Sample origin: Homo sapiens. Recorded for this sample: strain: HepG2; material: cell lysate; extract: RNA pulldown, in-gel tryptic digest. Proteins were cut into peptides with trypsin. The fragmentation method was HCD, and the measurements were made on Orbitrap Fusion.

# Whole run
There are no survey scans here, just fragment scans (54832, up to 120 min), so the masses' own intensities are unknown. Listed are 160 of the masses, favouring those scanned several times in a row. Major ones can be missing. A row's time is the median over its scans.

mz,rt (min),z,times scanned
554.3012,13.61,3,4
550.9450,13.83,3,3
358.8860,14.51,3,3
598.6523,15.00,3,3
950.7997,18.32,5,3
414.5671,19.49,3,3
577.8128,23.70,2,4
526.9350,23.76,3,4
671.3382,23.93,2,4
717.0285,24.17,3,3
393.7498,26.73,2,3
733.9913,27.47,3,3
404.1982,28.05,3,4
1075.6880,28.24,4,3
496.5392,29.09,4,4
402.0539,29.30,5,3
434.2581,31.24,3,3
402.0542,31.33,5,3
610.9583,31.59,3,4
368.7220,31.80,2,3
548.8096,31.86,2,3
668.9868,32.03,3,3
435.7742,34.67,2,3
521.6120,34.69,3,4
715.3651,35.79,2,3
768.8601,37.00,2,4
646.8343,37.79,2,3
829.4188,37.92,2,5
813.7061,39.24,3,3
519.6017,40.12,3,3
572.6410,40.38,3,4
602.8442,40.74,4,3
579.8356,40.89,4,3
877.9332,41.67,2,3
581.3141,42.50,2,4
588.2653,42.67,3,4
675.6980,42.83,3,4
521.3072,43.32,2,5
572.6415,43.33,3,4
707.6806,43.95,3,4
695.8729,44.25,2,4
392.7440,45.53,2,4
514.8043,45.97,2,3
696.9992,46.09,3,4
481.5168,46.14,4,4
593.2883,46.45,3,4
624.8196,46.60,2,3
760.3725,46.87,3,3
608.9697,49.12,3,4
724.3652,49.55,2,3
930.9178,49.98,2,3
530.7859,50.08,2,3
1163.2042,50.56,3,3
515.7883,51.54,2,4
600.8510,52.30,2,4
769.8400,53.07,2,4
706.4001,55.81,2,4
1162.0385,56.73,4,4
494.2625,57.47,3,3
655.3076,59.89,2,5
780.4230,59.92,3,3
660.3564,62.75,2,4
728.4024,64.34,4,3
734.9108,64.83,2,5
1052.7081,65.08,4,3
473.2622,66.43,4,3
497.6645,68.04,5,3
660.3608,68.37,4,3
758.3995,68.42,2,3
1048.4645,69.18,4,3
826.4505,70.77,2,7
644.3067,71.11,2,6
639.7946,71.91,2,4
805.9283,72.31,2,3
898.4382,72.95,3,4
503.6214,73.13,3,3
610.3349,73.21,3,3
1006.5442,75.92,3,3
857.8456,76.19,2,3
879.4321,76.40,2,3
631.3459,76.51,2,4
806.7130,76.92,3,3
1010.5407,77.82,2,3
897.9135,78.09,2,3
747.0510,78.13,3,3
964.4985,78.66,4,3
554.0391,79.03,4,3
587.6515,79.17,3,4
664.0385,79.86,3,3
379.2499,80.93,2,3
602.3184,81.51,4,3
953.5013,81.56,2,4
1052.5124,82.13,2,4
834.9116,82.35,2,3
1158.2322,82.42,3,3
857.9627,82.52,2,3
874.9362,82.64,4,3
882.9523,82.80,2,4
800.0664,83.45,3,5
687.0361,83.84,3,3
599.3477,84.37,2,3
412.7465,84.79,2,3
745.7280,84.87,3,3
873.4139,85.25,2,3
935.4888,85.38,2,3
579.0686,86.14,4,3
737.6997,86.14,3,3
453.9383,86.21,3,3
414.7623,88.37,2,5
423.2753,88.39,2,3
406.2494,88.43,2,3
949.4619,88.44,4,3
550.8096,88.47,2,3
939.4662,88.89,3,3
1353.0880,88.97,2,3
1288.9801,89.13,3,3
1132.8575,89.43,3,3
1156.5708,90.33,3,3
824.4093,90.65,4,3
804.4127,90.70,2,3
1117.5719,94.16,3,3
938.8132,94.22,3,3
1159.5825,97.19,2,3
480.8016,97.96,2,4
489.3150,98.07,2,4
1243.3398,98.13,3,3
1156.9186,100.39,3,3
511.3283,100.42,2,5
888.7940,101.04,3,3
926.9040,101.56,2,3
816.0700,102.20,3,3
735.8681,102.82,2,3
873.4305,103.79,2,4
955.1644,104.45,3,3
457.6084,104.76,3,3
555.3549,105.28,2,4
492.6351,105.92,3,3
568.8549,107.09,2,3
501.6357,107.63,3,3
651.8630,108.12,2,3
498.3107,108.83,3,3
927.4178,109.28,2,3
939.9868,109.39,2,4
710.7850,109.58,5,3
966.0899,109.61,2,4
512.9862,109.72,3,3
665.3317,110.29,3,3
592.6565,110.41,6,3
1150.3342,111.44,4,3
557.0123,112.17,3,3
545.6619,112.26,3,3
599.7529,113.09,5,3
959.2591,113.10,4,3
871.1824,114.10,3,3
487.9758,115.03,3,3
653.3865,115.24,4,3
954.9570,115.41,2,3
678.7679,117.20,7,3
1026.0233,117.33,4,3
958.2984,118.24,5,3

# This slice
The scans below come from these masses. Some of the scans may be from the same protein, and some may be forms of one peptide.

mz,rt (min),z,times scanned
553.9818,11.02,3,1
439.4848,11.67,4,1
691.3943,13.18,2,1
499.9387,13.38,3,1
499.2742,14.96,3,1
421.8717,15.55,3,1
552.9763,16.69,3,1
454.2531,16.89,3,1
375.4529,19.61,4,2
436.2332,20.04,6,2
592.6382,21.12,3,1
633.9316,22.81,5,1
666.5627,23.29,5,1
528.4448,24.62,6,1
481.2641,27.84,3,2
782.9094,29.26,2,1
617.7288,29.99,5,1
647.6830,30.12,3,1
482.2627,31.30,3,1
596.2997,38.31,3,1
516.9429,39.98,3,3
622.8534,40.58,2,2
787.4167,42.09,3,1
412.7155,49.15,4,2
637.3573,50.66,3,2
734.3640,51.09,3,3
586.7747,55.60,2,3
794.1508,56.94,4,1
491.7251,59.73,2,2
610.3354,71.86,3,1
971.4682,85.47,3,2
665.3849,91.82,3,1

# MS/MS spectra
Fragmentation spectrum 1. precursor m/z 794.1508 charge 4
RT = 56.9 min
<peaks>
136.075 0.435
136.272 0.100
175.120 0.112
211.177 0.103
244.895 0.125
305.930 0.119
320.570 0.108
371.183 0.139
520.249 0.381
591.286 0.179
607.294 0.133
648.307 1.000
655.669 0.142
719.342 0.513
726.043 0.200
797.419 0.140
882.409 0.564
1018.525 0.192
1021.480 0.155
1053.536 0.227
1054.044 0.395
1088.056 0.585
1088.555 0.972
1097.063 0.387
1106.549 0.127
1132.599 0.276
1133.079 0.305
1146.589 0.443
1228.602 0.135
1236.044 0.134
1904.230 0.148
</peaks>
Marked peaks: 175.120 = y1; 520.249 = y6; 591.286 = y7; 648.307 = y8; 719.342 = y9; 882.409 = y10; 1106.549 = y24 2+; 1146.589 = b11; 797.419 = b15 2+; 1053.536 = b21 2+; 1097.063 = b22 2+; 1088.056 = b22-H2O 2+; 1088.555 = b22-NH3 2+; 136.075 = imm(Y); 1054.044 = b21 2+ isotope
Proposed sequence: YRSLGSVQAPSYGARPVSSAASVYAGAGGSGSR
Certainty: 90%
Close rivals: none in contention

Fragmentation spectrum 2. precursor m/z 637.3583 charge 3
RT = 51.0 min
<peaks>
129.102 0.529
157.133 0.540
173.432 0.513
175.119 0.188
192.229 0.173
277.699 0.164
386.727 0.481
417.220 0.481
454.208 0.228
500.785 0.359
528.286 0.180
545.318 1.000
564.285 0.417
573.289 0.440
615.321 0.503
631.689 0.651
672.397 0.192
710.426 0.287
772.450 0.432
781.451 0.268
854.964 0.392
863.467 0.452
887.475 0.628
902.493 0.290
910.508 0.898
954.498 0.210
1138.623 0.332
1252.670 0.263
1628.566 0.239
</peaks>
Marked peaks: 175.119 = y1; 417.220 = y3; 545.318 = y4; 772.450 = y6; 386.727 = y6 2+; 887.475 = y7; 500.785 = y8 2+; 863.467 = y14 2+; 710.426 = b6; 910.508 = b8; 1138.623 = b10; 1252.670 = b11; 528.286 = y4-NH3; 854.964 = y14-NH3 2+; 157.133 = a2; 631.689 = prec-NH3 3+
Proposed sequence: AIQRLQAEIDNIKNQR
Certainty: 99%
Close rivals: none in contention

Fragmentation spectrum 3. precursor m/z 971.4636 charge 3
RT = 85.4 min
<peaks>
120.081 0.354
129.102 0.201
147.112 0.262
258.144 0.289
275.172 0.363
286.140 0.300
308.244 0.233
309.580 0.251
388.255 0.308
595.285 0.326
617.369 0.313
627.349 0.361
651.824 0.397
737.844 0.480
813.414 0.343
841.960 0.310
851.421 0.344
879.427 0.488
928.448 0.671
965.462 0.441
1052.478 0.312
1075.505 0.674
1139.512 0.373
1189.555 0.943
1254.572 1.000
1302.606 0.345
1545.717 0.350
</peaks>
Marked peaks: 147.112 = y1; 275.172 = y2; 388.255 = y3; 617.369 = y5; 851.421 = y7; 965.462 = y8; 1254.572 = y11; 627.349 = b5; 813.414 = b7; 928.448 = b8; 1075.505 = b9; 1189.555 = b10; 595.285 = b10 2+; 651.824 = b11 2+; 737.844 = b13 2+; 1545.717 = b14; 129.102 = y1-H2O; 258.144 = y2-NH3; 1139.512 = b21-H2O 2+; 286.140 = internal LGD; 120.081 = imm(F)
Proposed sequence: RLLEDGEDFNLGDALDSSNSM(+15.99)QTIQK
Certainty: 99%
Close rivals: none in contention

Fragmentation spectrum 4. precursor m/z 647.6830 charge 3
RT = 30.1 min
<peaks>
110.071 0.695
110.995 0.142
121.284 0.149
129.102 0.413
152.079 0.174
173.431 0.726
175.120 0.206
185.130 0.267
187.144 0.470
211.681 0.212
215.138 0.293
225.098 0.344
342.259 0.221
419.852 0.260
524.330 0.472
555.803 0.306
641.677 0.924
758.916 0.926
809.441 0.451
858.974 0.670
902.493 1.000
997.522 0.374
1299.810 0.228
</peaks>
Marked peaks: 175.120 = y1; 524.330 = y10 2+; 758.916 = y15 2+; 809.441 = y16 2+; 858.974 = y17 2+; 902.493 = y18 2+; 225.098 = b2; 641.677 = prec-H2O 3+; 185.130 = internal LA; 110.071 = imm(H)
Proposed sequence: HSVTPAEGDLARPVPPAAR
Certainty: 90%
Close rivals: none in contention

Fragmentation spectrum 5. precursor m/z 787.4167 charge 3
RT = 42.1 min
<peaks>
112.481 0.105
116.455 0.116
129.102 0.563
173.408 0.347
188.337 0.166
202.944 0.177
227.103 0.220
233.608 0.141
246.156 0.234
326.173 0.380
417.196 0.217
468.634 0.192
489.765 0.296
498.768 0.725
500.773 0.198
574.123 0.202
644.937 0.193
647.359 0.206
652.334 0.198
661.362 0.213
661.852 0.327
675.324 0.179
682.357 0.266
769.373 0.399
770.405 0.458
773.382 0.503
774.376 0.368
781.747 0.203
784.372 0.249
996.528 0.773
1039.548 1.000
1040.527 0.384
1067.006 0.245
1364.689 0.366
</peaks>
Marked peaks: 770.405 = y8; 1039.548 = y11; 1364.689 = y14; 417.196 = b3; 769.373 = b7; 996.528 = b9; 498.768 = b9 2+; 661.362 = b12 2+; 129.102 = y1-H2O; 489.765 = b9-H2O 2+; 652.334 = b12-H2O 2+; 781.747 = prec-NH3 3+; 227.103 = internal EP; 326.173 = internal VPE
Proposed sequence: RMEPPASKVPEVPTAPATDAAPK
Certainty: 60%
Close rivals: none in contention

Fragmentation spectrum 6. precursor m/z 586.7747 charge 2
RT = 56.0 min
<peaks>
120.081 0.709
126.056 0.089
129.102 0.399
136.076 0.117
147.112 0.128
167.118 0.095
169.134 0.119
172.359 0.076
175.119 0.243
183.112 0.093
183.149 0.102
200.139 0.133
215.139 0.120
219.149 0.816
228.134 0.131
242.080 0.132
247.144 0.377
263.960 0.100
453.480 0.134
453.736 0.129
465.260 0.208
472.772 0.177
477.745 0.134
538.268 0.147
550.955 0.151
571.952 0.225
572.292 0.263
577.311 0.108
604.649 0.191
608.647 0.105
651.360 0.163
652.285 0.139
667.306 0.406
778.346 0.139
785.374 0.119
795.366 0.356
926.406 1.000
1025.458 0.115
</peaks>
Marked peaks: 175.119 = y1; 538.268 = y4; 667.306 = y5; 795.366 = y6; 926.406 = y7; 247.144 = b2; 778.346 = y6-NH3; 219.149 = a2; 120.081 = imm(F)
Proposed sequence: FVMQEEFSR
Certainty: 99%
Close rivals: none in contention

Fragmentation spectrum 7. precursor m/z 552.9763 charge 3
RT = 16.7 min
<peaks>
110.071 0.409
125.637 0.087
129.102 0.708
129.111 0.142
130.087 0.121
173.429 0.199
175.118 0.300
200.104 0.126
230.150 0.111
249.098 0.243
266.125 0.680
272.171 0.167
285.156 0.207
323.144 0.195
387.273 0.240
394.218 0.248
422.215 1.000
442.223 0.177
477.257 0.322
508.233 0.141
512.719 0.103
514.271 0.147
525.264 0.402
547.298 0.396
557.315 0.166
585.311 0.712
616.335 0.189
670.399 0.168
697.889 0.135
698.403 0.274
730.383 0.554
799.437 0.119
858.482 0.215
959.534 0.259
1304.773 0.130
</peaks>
Marked peaks: 175.118 = y1; 387.273 = y3; 616.335 = y5; 730.383 = y6; 858.482 = y7; 959.534 = y8; 514.271 = b5; 585.311 = b6; 698.403 = b7; 799.437 = b8; 557.315 = a6; 670.399 = a7; 547.298 = prec-NH3 3+
Proposed sequence: TRAANAITKNNDLVR
Certainty: 99%
Close rivals: none in contention

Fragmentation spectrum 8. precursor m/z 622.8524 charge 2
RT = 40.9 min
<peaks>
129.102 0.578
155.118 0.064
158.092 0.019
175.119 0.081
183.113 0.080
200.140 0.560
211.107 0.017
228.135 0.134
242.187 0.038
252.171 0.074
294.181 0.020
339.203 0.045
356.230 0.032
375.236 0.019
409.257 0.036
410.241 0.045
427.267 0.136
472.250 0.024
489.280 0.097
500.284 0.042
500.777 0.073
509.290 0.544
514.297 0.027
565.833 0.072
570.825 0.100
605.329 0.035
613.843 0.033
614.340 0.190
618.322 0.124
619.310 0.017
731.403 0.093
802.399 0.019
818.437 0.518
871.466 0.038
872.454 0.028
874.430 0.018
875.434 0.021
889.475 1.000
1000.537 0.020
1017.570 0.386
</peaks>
Marked peaks: 175.119 = y1; 375.236 = y3; 489.280 = y4; 618.322 = y5; 731.403 = y6; 818.437 = y7; 889.475 = y8; 1017.570 = y9; 509.290 = y9 2+; 565.833 = y10 2+; 228.135 = b2; 356.230 = b3; 427.267 = b4; 514.297 = b5; 158.092 = y1-NH3; 472.250 = y4-NH3; 871.466 = y8-H2O; 872.454 = y8-NH3; 1000.537 = y9-NH3; 500.284 = y9-H2O 2+; 500.777 = y9-NH3 2+; 211.107 = b2-NH3; 339.203 = b3-NH3; 409.257 = b4-H2O; 410.241 = b4-NH3; 200.140 = a2; 613.843 = prec-H2O 2+; 614.340 = prec-NH3 2+; 242.187 = internal LK
Proposed sequence: NLKASLENSLR
Certainty: 99%
Close rivals: none in contention

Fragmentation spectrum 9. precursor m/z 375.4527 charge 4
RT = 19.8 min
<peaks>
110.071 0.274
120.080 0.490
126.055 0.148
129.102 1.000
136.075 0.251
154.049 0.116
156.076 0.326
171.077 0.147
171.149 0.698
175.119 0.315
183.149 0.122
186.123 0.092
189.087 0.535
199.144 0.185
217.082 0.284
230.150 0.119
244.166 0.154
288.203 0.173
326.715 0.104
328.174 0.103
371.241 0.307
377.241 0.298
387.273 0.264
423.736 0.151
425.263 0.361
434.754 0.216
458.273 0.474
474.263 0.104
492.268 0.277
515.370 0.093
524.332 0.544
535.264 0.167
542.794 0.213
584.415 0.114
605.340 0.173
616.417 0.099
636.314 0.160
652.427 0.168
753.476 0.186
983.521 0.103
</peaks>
Marked peaks: 156.076 = y1; 425.263 = y3; 524.332 = y4; 652.427 = y5; 326.715 = y5 2+; 753.476 = y6; 377.241 = y6 2+; 434.754 = y7 2+; 983.521 = y8; 492.268 = y8 2+; 542.794 = y9 2+; 199.144 = b2; 171.149 = a2; 110.071 = imm(H)
Proposed sequence: VVSETN(+0.98)DTKVLRH
Certainty: 99%
Close rivals: none in contention

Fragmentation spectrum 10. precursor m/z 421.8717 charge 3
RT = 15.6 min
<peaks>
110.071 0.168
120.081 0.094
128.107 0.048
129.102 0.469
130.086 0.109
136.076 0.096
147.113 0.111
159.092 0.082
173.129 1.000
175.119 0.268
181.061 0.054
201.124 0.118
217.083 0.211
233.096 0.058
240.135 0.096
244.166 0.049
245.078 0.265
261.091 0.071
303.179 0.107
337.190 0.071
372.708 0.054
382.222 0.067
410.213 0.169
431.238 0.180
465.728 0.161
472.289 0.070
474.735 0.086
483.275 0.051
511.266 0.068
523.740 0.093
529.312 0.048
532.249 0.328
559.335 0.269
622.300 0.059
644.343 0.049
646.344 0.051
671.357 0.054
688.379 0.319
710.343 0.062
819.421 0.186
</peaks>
Marked peaks: 175.119 = y1; 303.179 = y2; 431.238 = y3; 559.335 = y4; 688.379 = y5; 819.421 = y6; 410.213 = y6 2+; 474.735 = y7 2+; 532.249 = y8 2+; 201.124 = b2; 671.357 = y5-NH3; 465.728 = y7-H2O 2+; 523.740 = y8-NH3 2+; 173.129 = a2; 217.083 = internal DE-CO; 233.096 = internal EM-CO; 245.078 = internal DE; 261.091 = internal EM
Proposed sequence: SLDEMEKQQR
Certainty: 99%
Close rivals: none in contention

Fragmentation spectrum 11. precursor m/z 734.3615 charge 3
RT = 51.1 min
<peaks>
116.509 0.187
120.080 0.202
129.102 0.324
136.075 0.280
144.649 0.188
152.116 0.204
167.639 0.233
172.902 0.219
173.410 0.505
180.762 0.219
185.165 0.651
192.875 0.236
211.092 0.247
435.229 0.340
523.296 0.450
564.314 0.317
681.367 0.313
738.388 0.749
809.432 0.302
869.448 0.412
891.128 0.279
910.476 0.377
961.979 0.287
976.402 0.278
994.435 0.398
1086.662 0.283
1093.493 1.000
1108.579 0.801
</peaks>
Marked peaks: 523.296 = y5; 681.367 = y7; 738.388 = y8; 809.432 = y9; 910.476 = y10; 1108.579 = y12; 994.435 = b7; 1093.493 = b8; 976.402 = b7-H2O; 136.075 = imm(Y)
Proposed sequence: RYWEEETVPTTAGASPGPPR
Certainty: 90%
Close rivals: none in contention

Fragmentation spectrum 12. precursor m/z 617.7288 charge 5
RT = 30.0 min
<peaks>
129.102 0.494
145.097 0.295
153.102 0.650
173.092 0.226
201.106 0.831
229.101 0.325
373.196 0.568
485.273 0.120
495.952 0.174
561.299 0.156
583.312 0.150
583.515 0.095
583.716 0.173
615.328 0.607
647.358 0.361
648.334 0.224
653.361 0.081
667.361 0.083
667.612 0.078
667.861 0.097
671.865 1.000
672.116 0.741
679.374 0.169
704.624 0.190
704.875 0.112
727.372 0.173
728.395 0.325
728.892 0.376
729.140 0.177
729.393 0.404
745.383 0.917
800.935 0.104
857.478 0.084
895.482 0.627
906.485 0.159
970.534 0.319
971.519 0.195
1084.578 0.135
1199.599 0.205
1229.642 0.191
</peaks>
Marked peaks: 561.299 = y5; 648.334 = y6; 745.383 = y7; 373.196 = y7 2+; 1229.642 = y12; 615.328 = y12 2+; 679.374 = y13 2+; 495.952 = y14 3+; 800.935 = y15 2+; 857.478 = y16 2+; 653.361 = y18 3+; 895.482 = y25 3+; 971.519 = y27 3+; 583.312 = y27 5+; 173.092 = b2; 727.372 = y7-H2O; 970.534 = y18-H2O 2+; 145.097 = a2; 201.106 = internal PM-CO; 229.101 = internal PM; 485.273 = internal PTSAK; 583.515 = y27 5+ isotope; 583.716 = y27 5+ 2nd isotope
Proposed sequence: ATPMPSRPSTTPFIDKKPTSAKPSSTTPR
Certainty: 90%
Close rivals: none in contention

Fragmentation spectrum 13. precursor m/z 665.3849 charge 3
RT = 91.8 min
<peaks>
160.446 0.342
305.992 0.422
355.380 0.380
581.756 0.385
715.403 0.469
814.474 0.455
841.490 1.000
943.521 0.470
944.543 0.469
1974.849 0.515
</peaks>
Marked peaks: 715.403 = y6; 814.474 = y7; 943.521 = y8; 841.490 = b8
Proposed sequence: TLRLAGTQPLEVLEAVQR
Certainty: 60%
Close rivals: none in contention

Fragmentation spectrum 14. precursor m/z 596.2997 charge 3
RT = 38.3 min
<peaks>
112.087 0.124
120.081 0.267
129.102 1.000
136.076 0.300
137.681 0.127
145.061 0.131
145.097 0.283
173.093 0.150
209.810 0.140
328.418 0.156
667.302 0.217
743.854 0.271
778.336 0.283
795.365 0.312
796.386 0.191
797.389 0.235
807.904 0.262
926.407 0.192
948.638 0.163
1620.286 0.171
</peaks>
Compared with scan 6, the neutral mass is about 614.34 Da heavier. Recurring here: that scan's y5, y6 and y7.
Marked peaks: 667.302 = y5; 795.365 = y6; 926.407 = y7; 743.854 = y12 2+; 807.904 = y13 2+; 173.093 = b2; 778.336 = y6-NH3; 145.097 = a2; 112.087 = imm(R-NH3); 120.081 = imm(F)
Proposed sequence: TAKGEKFVMQEEFSR
Certainty: 90%
Close rivals: none in contention

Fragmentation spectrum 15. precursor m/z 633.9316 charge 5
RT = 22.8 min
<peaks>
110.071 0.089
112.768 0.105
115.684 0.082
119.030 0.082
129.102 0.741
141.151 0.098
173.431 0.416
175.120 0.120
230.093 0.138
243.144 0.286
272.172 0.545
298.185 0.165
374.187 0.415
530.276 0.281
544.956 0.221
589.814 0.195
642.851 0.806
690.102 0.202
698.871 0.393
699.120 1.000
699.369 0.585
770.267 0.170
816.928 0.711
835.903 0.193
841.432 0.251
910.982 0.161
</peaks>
Marked peaks: 175.120 = y1; 272.172 = y2; 530.276 = y10 2+; 642.851 = y12 2+; 816.928 = y16 2+; 544.956 = y16 3+; 243.144 = b3; 374.187 = b4; 110.071 = imm(H)
Proposed sequence: GGKMPGGPKPGGGPGLSTPGGHPKPPHRGGGEPR
Certainty: 60%
Close rivals: none in contention

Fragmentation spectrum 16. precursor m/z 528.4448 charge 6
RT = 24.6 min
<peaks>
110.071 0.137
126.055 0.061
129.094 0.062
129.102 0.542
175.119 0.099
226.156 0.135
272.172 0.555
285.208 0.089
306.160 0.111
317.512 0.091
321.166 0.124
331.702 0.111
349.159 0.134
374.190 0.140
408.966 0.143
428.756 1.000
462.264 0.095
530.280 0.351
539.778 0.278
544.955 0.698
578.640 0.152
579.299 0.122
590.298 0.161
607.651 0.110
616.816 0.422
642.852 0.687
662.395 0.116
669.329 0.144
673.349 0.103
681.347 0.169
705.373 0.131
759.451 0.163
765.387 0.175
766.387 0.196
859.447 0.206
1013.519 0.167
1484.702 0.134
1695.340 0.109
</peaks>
Marked peaks: 175.119 = y1; 272.172 = y2; 530.280 = y10 2+; 642.852 = y12 2+; 544.955 = y16 3+; 578.640 = y17 3+; 607.651 = y18 3+; 374.190 = b4; 539.778 = b13 2+; 616.816 = b15 2+; 673.349 = b16 2+; 579.299 = b14-H2O 2+; 226.156 = internal PK; 110.071 = imm(H)
Proposed sequence: GGKMPGGPKPGGGPGLSTPGGHPKPPHRGGGEPR
Certainty: 90%
Close rivals: none in contention

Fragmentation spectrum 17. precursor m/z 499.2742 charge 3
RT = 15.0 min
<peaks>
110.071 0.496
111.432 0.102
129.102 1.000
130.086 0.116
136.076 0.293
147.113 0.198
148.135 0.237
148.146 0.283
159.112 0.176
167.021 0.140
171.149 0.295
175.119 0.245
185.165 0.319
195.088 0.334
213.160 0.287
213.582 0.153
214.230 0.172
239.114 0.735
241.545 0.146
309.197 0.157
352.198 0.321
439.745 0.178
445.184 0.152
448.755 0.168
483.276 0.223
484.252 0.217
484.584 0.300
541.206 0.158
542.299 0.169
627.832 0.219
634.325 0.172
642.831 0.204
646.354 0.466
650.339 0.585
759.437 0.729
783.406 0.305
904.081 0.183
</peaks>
Marked peaks: no ion series assigned
Proposed sequence: unknown

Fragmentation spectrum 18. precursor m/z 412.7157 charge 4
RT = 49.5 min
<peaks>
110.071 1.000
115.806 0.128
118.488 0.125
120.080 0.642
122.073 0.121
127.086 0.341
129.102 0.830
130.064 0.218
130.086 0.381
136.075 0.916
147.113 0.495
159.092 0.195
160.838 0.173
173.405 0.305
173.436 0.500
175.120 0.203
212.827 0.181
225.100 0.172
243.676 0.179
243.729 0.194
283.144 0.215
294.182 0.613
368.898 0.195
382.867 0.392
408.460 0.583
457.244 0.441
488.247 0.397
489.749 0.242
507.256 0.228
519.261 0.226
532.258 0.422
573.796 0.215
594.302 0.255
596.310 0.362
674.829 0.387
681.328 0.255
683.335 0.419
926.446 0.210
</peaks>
Marked peaks: 147.113 = y1; 294.182 = y2; 457.244 = y3; 594.302 = y4; 681.328 = y5; 683.335 = y10 2+; 488.247 = y11 3+; 507.256 = y12 3+; 596.310 = b10 2+; 129.102 = y1-H2O; 130.086 = y1-NH3; 674.829 = y10-NH3 2+; 519.261 = b9-NH3 2+; 408.460 = prec-NH3 4+; 225.100 = internal SH; 110.071 = imm(H); 120.080 = imm(F); 136.075 = imm(Y); 159.092 = imm(W)
Proposed sequence: KGPQVRDWSHYFK
Certainty: 99%
Close rivals: none in contention

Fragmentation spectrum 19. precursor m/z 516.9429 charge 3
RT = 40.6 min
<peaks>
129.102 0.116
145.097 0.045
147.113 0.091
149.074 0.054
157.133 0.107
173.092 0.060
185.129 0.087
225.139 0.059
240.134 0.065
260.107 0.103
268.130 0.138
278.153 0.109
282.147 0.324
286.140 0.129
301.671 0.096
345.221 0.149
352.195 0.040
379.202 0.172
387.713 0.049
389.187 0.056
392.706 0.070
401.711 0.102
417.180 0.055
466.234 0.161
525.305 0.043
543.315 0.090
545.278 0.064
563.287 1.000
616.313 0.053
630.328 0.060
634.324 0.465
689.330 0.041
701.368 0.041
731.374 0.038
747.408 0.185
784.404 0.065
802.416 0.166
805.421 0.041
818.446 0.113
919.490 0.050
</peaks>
Marked peaks: 147.113 = y1; 278.153 = y2; 379.202 = y3; 466.234 = y4; 563.287 = y5; 282.147 = y5 2+; 634.324 = y6; 747.408 = y7; 818.446 = y8; 919.490 = y9; 260.107 = b2; 630.328 = b5; 731.374 = b6; 802.416 = b7; 401.711 = b7 2+; 129.102 = y1-H2O; 545.278 = y5-H2O; 616.313 = y6-H2O; 784.404 = b7-H2O; 392.706 = b7-H2O 2+; 145.097 = internal TA-CO; 157.133 = internal AL-CO; 173.092 = internal TA; 185.129 = internal AL; 268.130 = internal PST-H2O; 286.140 = internal PST; 417.180 = internal PSTM
Proposed sequence: MQKEITALAPSTMK
Certainty: 99%
Close rivals: none in contention

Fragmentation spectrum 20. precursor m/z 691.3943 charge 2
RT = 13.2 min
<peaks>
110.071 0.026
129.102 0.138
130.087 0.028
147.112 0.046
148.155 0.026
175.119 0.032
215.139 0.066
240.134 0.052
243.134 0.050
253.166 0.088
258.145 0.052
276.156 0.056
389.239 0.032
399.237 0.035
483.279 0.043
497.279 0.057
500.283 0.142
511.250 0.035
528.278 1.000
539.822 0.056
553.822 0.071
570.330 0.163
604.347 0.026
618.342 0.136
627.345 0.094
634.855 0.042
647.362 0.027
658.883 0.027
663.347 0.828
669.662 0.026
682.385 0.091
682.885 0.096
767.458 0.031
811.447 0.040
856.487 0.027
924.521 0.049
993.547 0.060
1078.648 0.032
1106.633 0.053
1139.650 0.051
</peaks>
Marked peaks: 147.112 = y1; 276.156 = y2; 389.239 = y3; 811.447 = y6; 924.521 = y7; 1139.650 = y9; 570.330 = y9 2+; 634.855 = y10 2+; 243.134 = b2; 856.487 = b7; 993.547 = b8; 497.279 = b8 2+; 1106.633 = b9; 553.822 = b9 2+; 618.342 = b10 2+; 129.102 = y1-H2O; 130.087 = y1-NH3; 258.145 = y2-H2O; 215.139 = a2; 682.385 = prec-H2O 2+; 682.885 = prec-NH3 2+; 399.237 = internal IRE; 110.071 = imm(H)
Proposed sequence: LESKIREHLEK
Certainty: 99%
Close rivals: none in contention

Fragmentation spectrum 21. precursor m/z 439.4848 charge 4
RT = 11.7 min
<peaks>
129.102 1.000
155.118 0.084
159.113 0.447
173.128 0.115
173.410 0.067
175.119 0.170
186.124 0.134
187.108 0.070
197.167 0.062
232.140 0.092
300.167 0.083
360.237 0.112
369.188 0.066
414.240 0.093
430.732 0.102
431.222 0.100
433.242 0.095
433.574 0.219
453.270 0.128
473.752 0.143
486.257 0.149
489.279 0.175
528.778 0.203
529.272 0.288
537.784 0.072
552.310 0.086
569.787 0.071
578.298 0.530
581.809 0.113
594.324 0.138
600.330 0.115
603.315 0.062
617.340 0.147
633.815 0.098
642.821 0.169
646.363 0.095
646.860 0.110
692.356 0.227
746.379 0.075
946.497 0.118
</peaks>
Marked peaks: 175.119 = y1; 486.257 = y9 2+; 578.298 = y11 2+; 642.821 = y12 2+; 692.356 = y13 2+; 187.108 = b2; 600.330 = b6; 569.787 = y11-NH3 2+; 633.815 = y12-H2O 2+; 159.113 = a2
Proposed sequence: SVGKVEPSSQSPGRSPR
Certainty: 90%
Close rivals: none in contention

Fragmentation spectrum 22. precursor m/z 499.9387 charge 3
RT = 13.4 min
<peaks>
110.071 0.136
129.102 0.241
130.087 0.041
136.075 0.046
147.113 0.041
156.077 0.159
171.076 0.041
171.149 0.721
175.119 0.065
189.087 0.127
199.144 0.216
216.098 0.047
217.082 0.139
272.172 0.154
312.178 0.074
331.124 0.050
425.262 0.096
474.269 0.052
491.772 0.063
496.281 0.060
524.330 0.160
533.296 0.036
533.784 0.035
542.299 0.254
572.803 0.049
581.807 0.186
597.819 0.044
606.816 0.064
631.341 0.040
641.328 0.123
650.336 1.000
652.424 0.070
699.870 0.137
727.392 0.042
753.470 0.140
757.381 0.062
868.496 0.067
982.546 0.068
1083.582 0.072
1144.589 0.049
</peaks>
Relative to scan 9, this peptide measures about 0.99 Da lighter. Shared peaks include scan 9's b2, y1, y3, y4, y5 and y6. Moved by the same mass, divided by the ion's charge: scan 9's y8 to 982.546, y8 2+ to 491.772, y9 2+ to 542.299.
Marked peaks: 156.077 = y1; 312.178 = y2; 425.262 = y3; 524.330 = y4; 652.424 = y5; 753.470 = y6; 868.496 = y7; 982.546 = y8; 491.772 = y8 2+; 1083.582 = y9; 542.299 = y9 2+; 606.816 = y10 2+; 650.336 = y11 2+; 699.870 = y12 2+; 199.144 = b2; 533.296 = y9-H2O 2+; 533.784 = y9-NH3 2+; 597.819 = y10-H2O 2+; 641.328 = y11-H2O 2+; 171.149 = a2; 189.087 = internal SE-CO; 216.098 = internal TN; 217.082 = internal SE; 331.124 = internal TND; 110.071 = imm(H)
Proposed sequence: VVSETNDTKVLRH
Certainty: 99%
Close rivals: none in contention

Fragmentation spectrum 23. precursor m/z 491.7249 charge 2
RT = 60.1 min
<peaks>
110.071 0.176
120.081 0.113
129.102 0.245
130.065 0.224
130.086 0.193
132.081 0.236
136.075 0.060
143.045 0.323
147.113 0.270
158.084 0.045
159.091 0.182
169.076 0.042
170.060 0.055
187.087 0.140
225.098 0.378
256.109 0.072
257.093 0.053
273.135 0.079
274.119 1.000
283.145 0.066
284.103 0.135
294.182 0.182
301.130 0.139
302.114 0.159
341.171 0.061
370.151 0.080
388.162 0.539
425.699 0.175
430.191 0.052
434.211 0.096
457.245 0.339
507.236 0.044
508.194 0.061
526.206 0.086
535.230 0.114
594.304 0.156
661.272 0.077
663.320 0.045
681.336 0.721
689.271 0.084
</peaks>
Compared with scan 18, the neutral mass is about 665.40 Da lighter. Shared peaks include that scan's y1, y2, y3, y4 and y5.
Marked peaks: 147.113 = y1; 294.182 = y2; 457.245 = y3; 594.304 = y4; 681.336 = y5; 341.171 = y5 2+; 434.211 = y6 2+; 302.114 = b2; 526.206 = b4; 689.271 = b5; 129.102 = y1-H2O; 130.086 = y1-NH3; 663.320 = y5-H2O; 425.699 = y6-NH3 2+; 284.103 = b2-H2O; 508.194 = b4-H2O; 274.119 = a2; 661.272 = a5; 225.098 = internal SH; 273.135 = internal HY-CO; 301.130 = internal HY; 370.151 = internal SHY-H2O; 388.162 = internal SHY; 535.230 = internal SHYF; 110.071 = imm(H); 120.081 = imm(F); 136.075 = imm(Y); 159.091 = imm(W)
Proposed sequence: DWSHYFK
Certainty: 99%
Close rivals: none in contention

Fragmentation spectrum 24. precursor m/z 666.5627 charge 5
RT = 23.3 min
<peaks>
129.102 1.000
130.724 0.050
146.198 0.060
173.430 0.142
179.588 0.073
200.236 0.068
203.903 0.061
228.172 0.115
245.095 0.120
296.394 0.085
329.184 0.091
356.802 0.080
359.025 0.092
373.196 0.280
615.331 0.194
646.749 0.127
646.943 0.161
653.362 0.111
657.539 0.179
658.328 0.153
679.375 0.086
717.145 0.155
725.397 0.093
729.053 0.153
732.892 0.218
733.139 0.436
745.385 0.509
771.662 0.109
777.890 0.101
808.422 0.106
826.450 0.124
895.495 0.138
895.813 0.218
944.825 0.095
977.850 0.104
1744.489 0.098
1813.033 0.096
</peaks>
Marked peaks: 745.385 = y7; 373.196 = y7 2+; 615.331 = y12 2+; 679.375 = y13 2+; 653.362 = y18 3+; 895.495 = y25 3+; 228.172 = b2
Proposed sequence: VKATPM(+15.99)PSRPSTTPFIDKKPTSAKPSSTTPR via the M+1 peak
Certainty: 45%
Close rivals: none in contention

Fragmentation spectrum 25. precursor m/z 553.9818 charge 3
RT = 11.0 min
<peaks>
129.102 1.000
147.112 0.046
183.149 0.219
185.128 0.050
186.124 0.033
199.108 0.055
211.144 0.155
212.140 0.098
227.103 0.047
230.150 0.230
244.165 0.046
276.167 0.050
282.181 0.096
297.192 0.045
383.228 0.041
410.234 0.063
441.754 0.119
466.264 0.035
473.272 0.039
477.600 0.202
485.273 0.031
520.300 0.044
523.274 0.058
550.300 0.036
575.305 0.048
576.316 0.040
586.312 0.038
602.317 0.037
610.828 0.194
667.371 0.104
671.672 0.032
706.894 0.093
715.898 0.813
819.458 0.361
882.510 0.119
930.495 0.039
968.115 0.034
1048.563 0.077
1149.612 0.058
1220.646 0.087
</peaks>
Marked peaks: 147.112 = y1; 523.274 = y5; 819.458 = y8; 410.234 = y8 2+; 1048.563 = y10; 1149.612 = y11; 575.305 = y11 2+; 1220.646 = y12; 610.828 = y12 2+; 667.371 = y13 2+; 715.898 = y14 2+; 477.600 = y14 3+; 520.300 = y15 3+; 230.150 = b2; 129.102 = y1-H2O; 930.495 = y9-NH3; 602.317 = y12-NH3 2+; 706.894 = y14-H2O 2+; 212.140 = b2-H2O; 183.149 = internal PL-CO; 185.128 = internal LA; 211.144 = internal PL; 282.181 = internal PLA; 297.192 = internal PAK; 383.228 = internal PLAT; 485.273 = internal PAKTS
Proposed sequence: TKPLATTQPAKTSTSK
Certainty: 99%
Close rivals: none in contention

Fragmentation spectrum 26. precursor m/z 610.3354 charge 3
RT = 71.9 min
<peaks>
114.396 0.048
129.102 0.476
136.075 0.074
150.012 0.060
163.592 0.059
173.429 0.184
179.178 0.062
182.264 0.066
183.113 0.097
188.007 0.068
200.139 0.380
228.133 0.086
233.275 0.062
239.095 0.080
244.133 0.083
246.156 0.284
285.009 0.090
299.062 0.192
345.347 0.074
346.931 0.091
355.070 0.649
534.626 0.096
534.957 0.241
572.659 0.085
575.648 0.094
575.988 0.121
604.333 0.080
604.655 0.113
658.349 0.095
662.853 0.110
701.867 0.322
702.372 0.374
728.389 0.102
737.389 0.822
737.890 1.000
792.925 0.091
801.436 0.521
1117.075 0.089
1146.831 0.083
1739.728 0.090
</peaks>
Marked peaks: 246.156 = y2; 658.349 = y11 2+; 701.867 = y12 2+; 737.389 = y13 2+; 801.436 = y14 2+; 534.626 = y14 3+; 228.133 = b2; 728.389 = y13-H2O 2+; 792.925 = y14-NH3 2+; 200.139 = a2; 604.333 = prec-H2O 3+; 604.655 = prec-NH3 3+; 702.372 = y12 2+ isotope; 737.890 = y13 2+ isotope
Proposed sequence: NLKASLENSLREVEAR
Certainty: 90%
Close rivals: none in contention

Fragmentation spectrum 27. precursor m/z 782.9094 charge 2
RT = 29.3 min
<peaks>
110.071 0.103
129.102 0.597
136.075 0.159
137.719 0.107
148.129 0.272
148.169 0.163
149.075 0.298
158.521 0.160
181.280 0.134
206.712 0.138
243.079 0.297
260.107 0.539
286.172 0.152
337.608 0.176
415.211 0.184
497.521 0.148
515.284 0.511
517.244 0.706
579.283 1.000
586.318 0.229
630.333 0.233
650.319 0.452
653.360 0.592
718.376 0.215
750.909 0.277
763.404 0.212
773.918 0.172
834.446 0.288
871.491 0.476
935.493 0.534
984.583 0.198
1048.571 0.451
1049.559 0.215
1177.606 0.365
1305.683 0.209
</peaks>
Against scan 19, this peptide measures about 16.00 Da heavier. The peaks in common include scan 19's b2 and b5. Shifted by that mass: that scan's y5 to 579.283, y6 to 650.319, y7 to 763.404, y8 to 834.446, y9 to 935.493.
Marked peaks: 579.283 = y5; 650.319 = y6; 763.404 = y7; 834.446 = y8; 935.493 = y9; 1048.571 = y10; 1177.606 = y11; 653.360 = y12 2+; 260.107 = b2; 517.244 = b4; 630.333 = b5; 129.102 = y1-H2O; 515.284 = y5-CH4SO; 586.318 = y6-CH4SO; 871.491 = y9-CH4SO; 243.079 = b2-NH3; 750.909 = prec-CH4SO 2+
Proposed sequence: MQKEITALAPSTM(+15.99)K
Certainty: 99%
Close rivals: none in contention

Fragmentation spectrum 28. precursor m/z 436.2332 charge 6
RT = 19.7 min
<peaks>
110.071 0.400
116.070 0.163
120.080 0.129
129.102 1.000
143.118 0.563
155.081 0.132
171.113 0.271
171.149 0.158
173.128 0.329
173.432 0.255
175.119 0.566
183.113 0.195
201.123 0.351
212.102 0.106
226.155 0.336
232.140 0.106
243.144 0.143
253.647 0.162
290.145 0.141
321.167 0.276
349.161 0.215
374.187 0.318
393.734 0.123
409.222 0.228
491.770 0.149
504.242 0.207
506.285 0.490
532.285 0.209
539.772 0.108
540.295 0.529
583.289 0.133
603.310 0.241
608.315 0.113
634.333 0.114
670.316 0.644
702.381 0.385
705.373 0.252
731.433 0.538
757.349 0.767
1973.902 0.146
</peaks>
Against scan 16, the neutral mass is about 553.27 Da lighter. The peaks in common include scan 16's b4, b13 2+ and y1. Shifted by that mass, divided by the ion's charge: that scan's y10 2+ to 253.647 (y4 2+ here).
Marked peaks: 175.119 = y1; 506.285 = y4; 253.647 = y4 2+; 731.433 = y6; 491.770 = y9 2+; 540.295 = y10 2+; 634.333 = y12 2+; 243.144 = b3; 374.187 = b4; 539.772 = b13 2+; 212.102 = internal PGG; 349.161 = internal PGGH; 110.071 = imm(H)
Proposed sequence: GGKMPGGPKPGGGPGLSTPGGHPKPPHR
Certainty: 90%
Close rivals: none in contention

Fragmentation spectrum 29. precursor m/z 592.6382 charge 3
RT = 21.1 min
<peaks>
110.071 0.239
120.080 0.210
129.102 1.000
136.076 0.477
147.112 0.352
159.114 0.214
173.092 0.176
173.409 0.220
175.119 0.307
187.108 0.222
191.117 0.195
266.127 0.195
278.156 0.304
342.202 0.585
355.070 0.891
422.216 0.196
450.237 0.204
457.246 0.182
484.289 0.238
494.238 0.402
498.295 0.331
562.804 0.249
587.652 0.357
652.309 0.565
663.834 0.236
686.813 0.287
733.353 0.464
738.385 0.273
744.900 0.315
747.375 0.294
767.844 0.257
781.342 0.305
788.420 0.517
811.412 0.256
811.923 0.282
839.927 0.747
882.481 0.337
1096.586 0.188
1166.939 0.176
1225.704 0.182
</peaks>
Marked peaks: 147.112 = y1; 278.156 = y2; 450.237 = y4; 652.309 = y6; 781.342 = y7; 747.375 = y14 2+; 811.412 = y15 2+; 839.927 = y16 2+; 882.481 = b9; 498.295 = b10 2+; 562.804 = b11 2+; 663.834 = b13 2+; 129.102 = y1-H2O
Proposed sequence: PGKLRSDAGLESDTAMK
Certainty: 99%
Close rivals: none in contention

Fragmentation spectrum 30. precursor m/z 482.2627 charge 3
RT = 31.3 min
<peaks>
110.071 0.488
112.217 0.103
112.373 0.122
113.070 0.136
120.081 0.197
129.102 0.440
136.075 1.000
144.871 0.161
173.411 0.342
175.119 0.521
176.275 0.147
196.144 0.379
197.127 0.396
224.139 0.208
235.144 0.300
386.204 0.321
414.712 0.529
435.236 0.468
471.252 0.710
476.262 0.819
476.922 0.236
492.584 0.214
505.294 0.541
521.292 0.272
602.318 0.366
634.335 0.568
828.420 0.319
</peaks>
Marked peaks: 175.119 = y1; 505.294 = y4; 634.335 = y5; 386.204 = y6 2+; 828.420 = y7; 414.712 = y7 2+; 471.252 = y8 2+; 602.318 = y10 2+; 224.139 = b2-H2O; 476.262 = prec-H2O 3+; 110.071 = imm(H); 136.075 = imm(Y)
Proposed sequence: QLYVLGHEAMKR
Certainty: 99%
Close rivals: none in contention

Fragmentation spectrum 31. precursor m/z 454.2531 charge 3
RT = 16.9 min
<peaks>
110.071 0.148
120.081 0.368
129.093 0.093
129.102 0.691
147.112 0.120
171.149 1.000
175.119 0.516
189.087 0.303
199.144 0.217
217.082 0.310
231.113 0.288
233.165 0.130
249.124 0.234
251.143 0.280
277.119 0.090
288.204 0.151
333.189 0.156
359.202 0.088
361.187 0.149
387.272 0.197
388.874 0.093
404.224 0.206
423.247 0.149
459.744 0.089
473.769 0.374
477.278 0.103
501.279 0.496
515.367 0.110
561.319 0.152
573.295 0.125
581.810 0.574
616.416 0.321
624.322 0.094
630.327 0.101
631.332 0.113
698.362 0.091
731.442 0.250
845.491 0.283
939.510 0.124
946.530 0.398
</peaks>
Relative to scan 22, the neutral mass is about 137.06 Da lighter. The peaks in common include that scan's b2. Moved by the same mass: scan 22's y2 to 175.119 (y1 here), y3 to 288.204 (y2 here), y4 to 387.272 (y3 here), y5 to 515.367 (y4 here), y6 to 616.416 (y5 here).
Marked peaks: 175.119 = y1; 288.204 = y2; 387.272 = y3; 515.367 = y4; 616.416 = y5; 731.442 = y6; 845.491 = y7; 423.247 = y7 2+; 946.530 = y8; 473.769 = y8 2+; 581.810 = y10 2+; 199.144 = b2; 573.295 = y10-NH3 2+; 171.149 = a2; 189.087 = internal SE-CO; 217.082 = internal SE
Proposed sequence: VVSETNDTKVLR
Certainty: 99%
Close rivals: none in contention

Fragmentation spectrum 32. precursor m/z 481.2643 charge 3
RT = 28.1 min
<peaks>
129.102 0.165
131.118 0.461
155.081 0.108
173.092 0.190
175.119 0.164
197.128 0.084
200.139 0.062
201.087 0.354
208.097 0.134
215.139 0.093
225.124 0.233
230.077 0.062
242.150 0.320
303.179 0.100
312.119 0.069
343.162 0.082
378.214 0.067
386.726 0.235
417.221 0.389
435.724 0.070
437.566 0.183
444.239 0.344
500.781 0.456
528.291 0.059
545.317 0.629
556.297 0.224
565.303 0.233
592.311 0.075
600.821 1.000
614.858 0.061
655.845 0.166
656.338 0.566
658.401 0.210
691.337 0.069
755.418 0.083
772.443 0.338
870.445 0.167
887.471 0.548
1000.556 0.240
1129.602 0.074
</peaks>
Against scan 2, the neutral mass is about 468.28 Da lighter. Recurring here: that scan's y1, y3, y4, y6, y6 2+, y7 and y8 2+. Moved by the same mass: scan 2's b6 to 242.150 (b2 here).
Marked peaks: 175.119 = y1; 303.179 = y2; 417.221 = y3; 545.317 = y4; 658.401 = y5; 772.443 = y6; 386.726 = y6 2+; 887.471 = y7; 444.239 = y7 2+; 1000.556 = y8; 500.781 = y8 2+; 1129.602 = y9; 565.303 = y9 2+; 600.821 = y10 2+; 242.150 = b2; 528.291 = y4-NH3; 755.418 = y6-NH3; 378.214 = y6-NH3 2+; 870.445 = y7-NH3; 435.724 = y7-NH3 2+; 556.297 = y9-H2O 2+; 592.311 = y10-NH3 2+; 655.845 = y11-H2O 2+; 656.338 = y11-NH3 2+; 225.124 = b2-NH3; 173.092 = internal AE-CO; 201.087 = internal AE; 230.077 = internal DN; 343.162 = internal IDN
Proposed sequence: LQAEIDNIKNQR
Certainty: 99%
Close rivals: none in contention

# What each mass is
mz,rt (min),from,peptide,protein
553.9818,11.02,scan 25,TKPLATTQPAKTSTSK,MAP4
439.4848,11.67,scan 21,SVGKVEPSSQSPGRSPR,ERC1
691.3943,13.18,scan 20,LESKIREHLEK,KRT18 (or a close relative)
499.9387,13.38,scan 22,VVSETNDTKVLRH,KRT18 (or a close relative)
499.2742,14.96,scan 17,not assigned,-
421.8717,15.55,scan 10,SLDEMEKQQR,SFPQ
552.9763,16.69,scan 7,TRAANAITKNNDLVR,TMOD3
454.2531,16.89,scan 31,VVSETNDTKVLR,KRT18 (or a close relative)
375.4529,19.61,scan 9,VVSETN(+0.98)DTKVLRH,KRT18 (or a close relative)
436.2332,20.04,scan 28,GGKMPGGPKPGGGPGLSTPGGHPKPPHR,SFPQ
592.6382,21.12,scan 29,PGKLRSDAGLESDTAMK,DDX21
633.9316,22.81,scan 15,GGKMPGGPKPGGGPGLSTPGGHPKPPHRGGGEPR (uncertain),"SFPQ, if the peptide is right"
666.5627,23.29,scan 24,VKATPM(+15.99)PSRPSTTPFIDKKPTSAKPSSTTPR via the M+1 peak (only a guess),"MAP4, if the peptide is right"
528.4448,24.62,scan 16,GGKMPGGPKPGGGPGLSTPGGHPKPPHRGGGEPR,SFPQ
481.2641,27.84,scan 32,LQAEIDNIKNQR,KRT7 (or a close relative)
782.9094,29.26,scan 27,MQKEITALAPSTM(+15.99)K,ACTG1 (or a close relative)
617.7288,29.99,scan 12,ATPMPSRPSTTPFIDKKPTSAKPSSTTPR,MAP4
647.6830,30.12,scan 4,HSVTPAEGDLARPVPPAAR,SHROOM3
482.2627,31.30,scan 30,QLYVLGHEAMKR,UBA1
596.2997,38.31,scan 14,TAKGEKFVMQEEFSR,PDIA3
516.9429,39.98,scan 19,MQKEITALAPSTMK,ACTG1 (or a close relative)
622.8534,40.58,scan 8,NLKASLENSLR,KRT18 (or a close relative)
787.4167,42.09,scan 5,RMEPPASKVPEVPTAPATDAAPK (uncertain),"SEPTIN9, if the peptide is right"
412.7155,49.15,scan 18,KGPQVRDWSHYFK,KRT18 (or a close relative)
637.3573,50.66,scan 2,AIQRLQAEIDNIKNQR,KRT7 (or a close relative)
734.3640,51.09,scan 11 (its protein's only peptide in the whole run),RYWEEETVPTTAGASPGPPR,WDR46 (rests on one peptide)
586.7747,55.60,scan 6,FVMQEEFSR,PDIA3
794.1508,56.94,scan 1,YRSLGSVQAPSYGARPVSSAASVYAGAGGSGSR,KRT18 (or a close relative)
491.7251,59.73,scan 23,DWSHYFK,KRT18 (or a close relative)
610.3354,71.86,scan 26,NLKASLENSLREVEAR,KRT18 (or a close relative)
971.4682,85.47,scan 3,RLLEDGEDFNLGDALDSSNSM(+15.99)QTIQK,KRT18 (or a close relative)
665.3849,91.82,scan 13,TLRLAGTQPLEVLEAVQR (uncertain),"UBA1, if the peptide is right"

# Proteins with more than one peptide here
- Scans 1, 3, 8, 9, 18, 20, 22, 23, 26 and 31: 9 peptides of Keratin, type I cytoskeletal 18 (KRT18, P05783). These scans cover residues 13-45, 108-131, 315-330, 382-407 and 418-430 of its 430 residues.
- Scans 2 and 32: 2 peptides of Keratin, type II cytoskeletal 7 (KRT7, P08729). These scans cover residues 314-329 of its 469 residues.
- Scans 6 and 14: 2 peptides of Protein disulfide-isomerase A3 (PDIA3, P30101). These scans cover residues 330-344 of its 505 residues.
- Scans 10, 16 and 28: 3 peptides of Splicing factor, proline- and glutamine-rich (SFPQ, P23246). These scans cover residues 209-242 and 496-505 of its 707 residues. Scan 15 may belong here too.
- Scans 12 and 25: 2 peptides of Microtubule-associated protein 4 (MAP4, P27816). These scans cover residues 701-716 and 891-919 of its 1152 residues. Scan 24 may belong here too.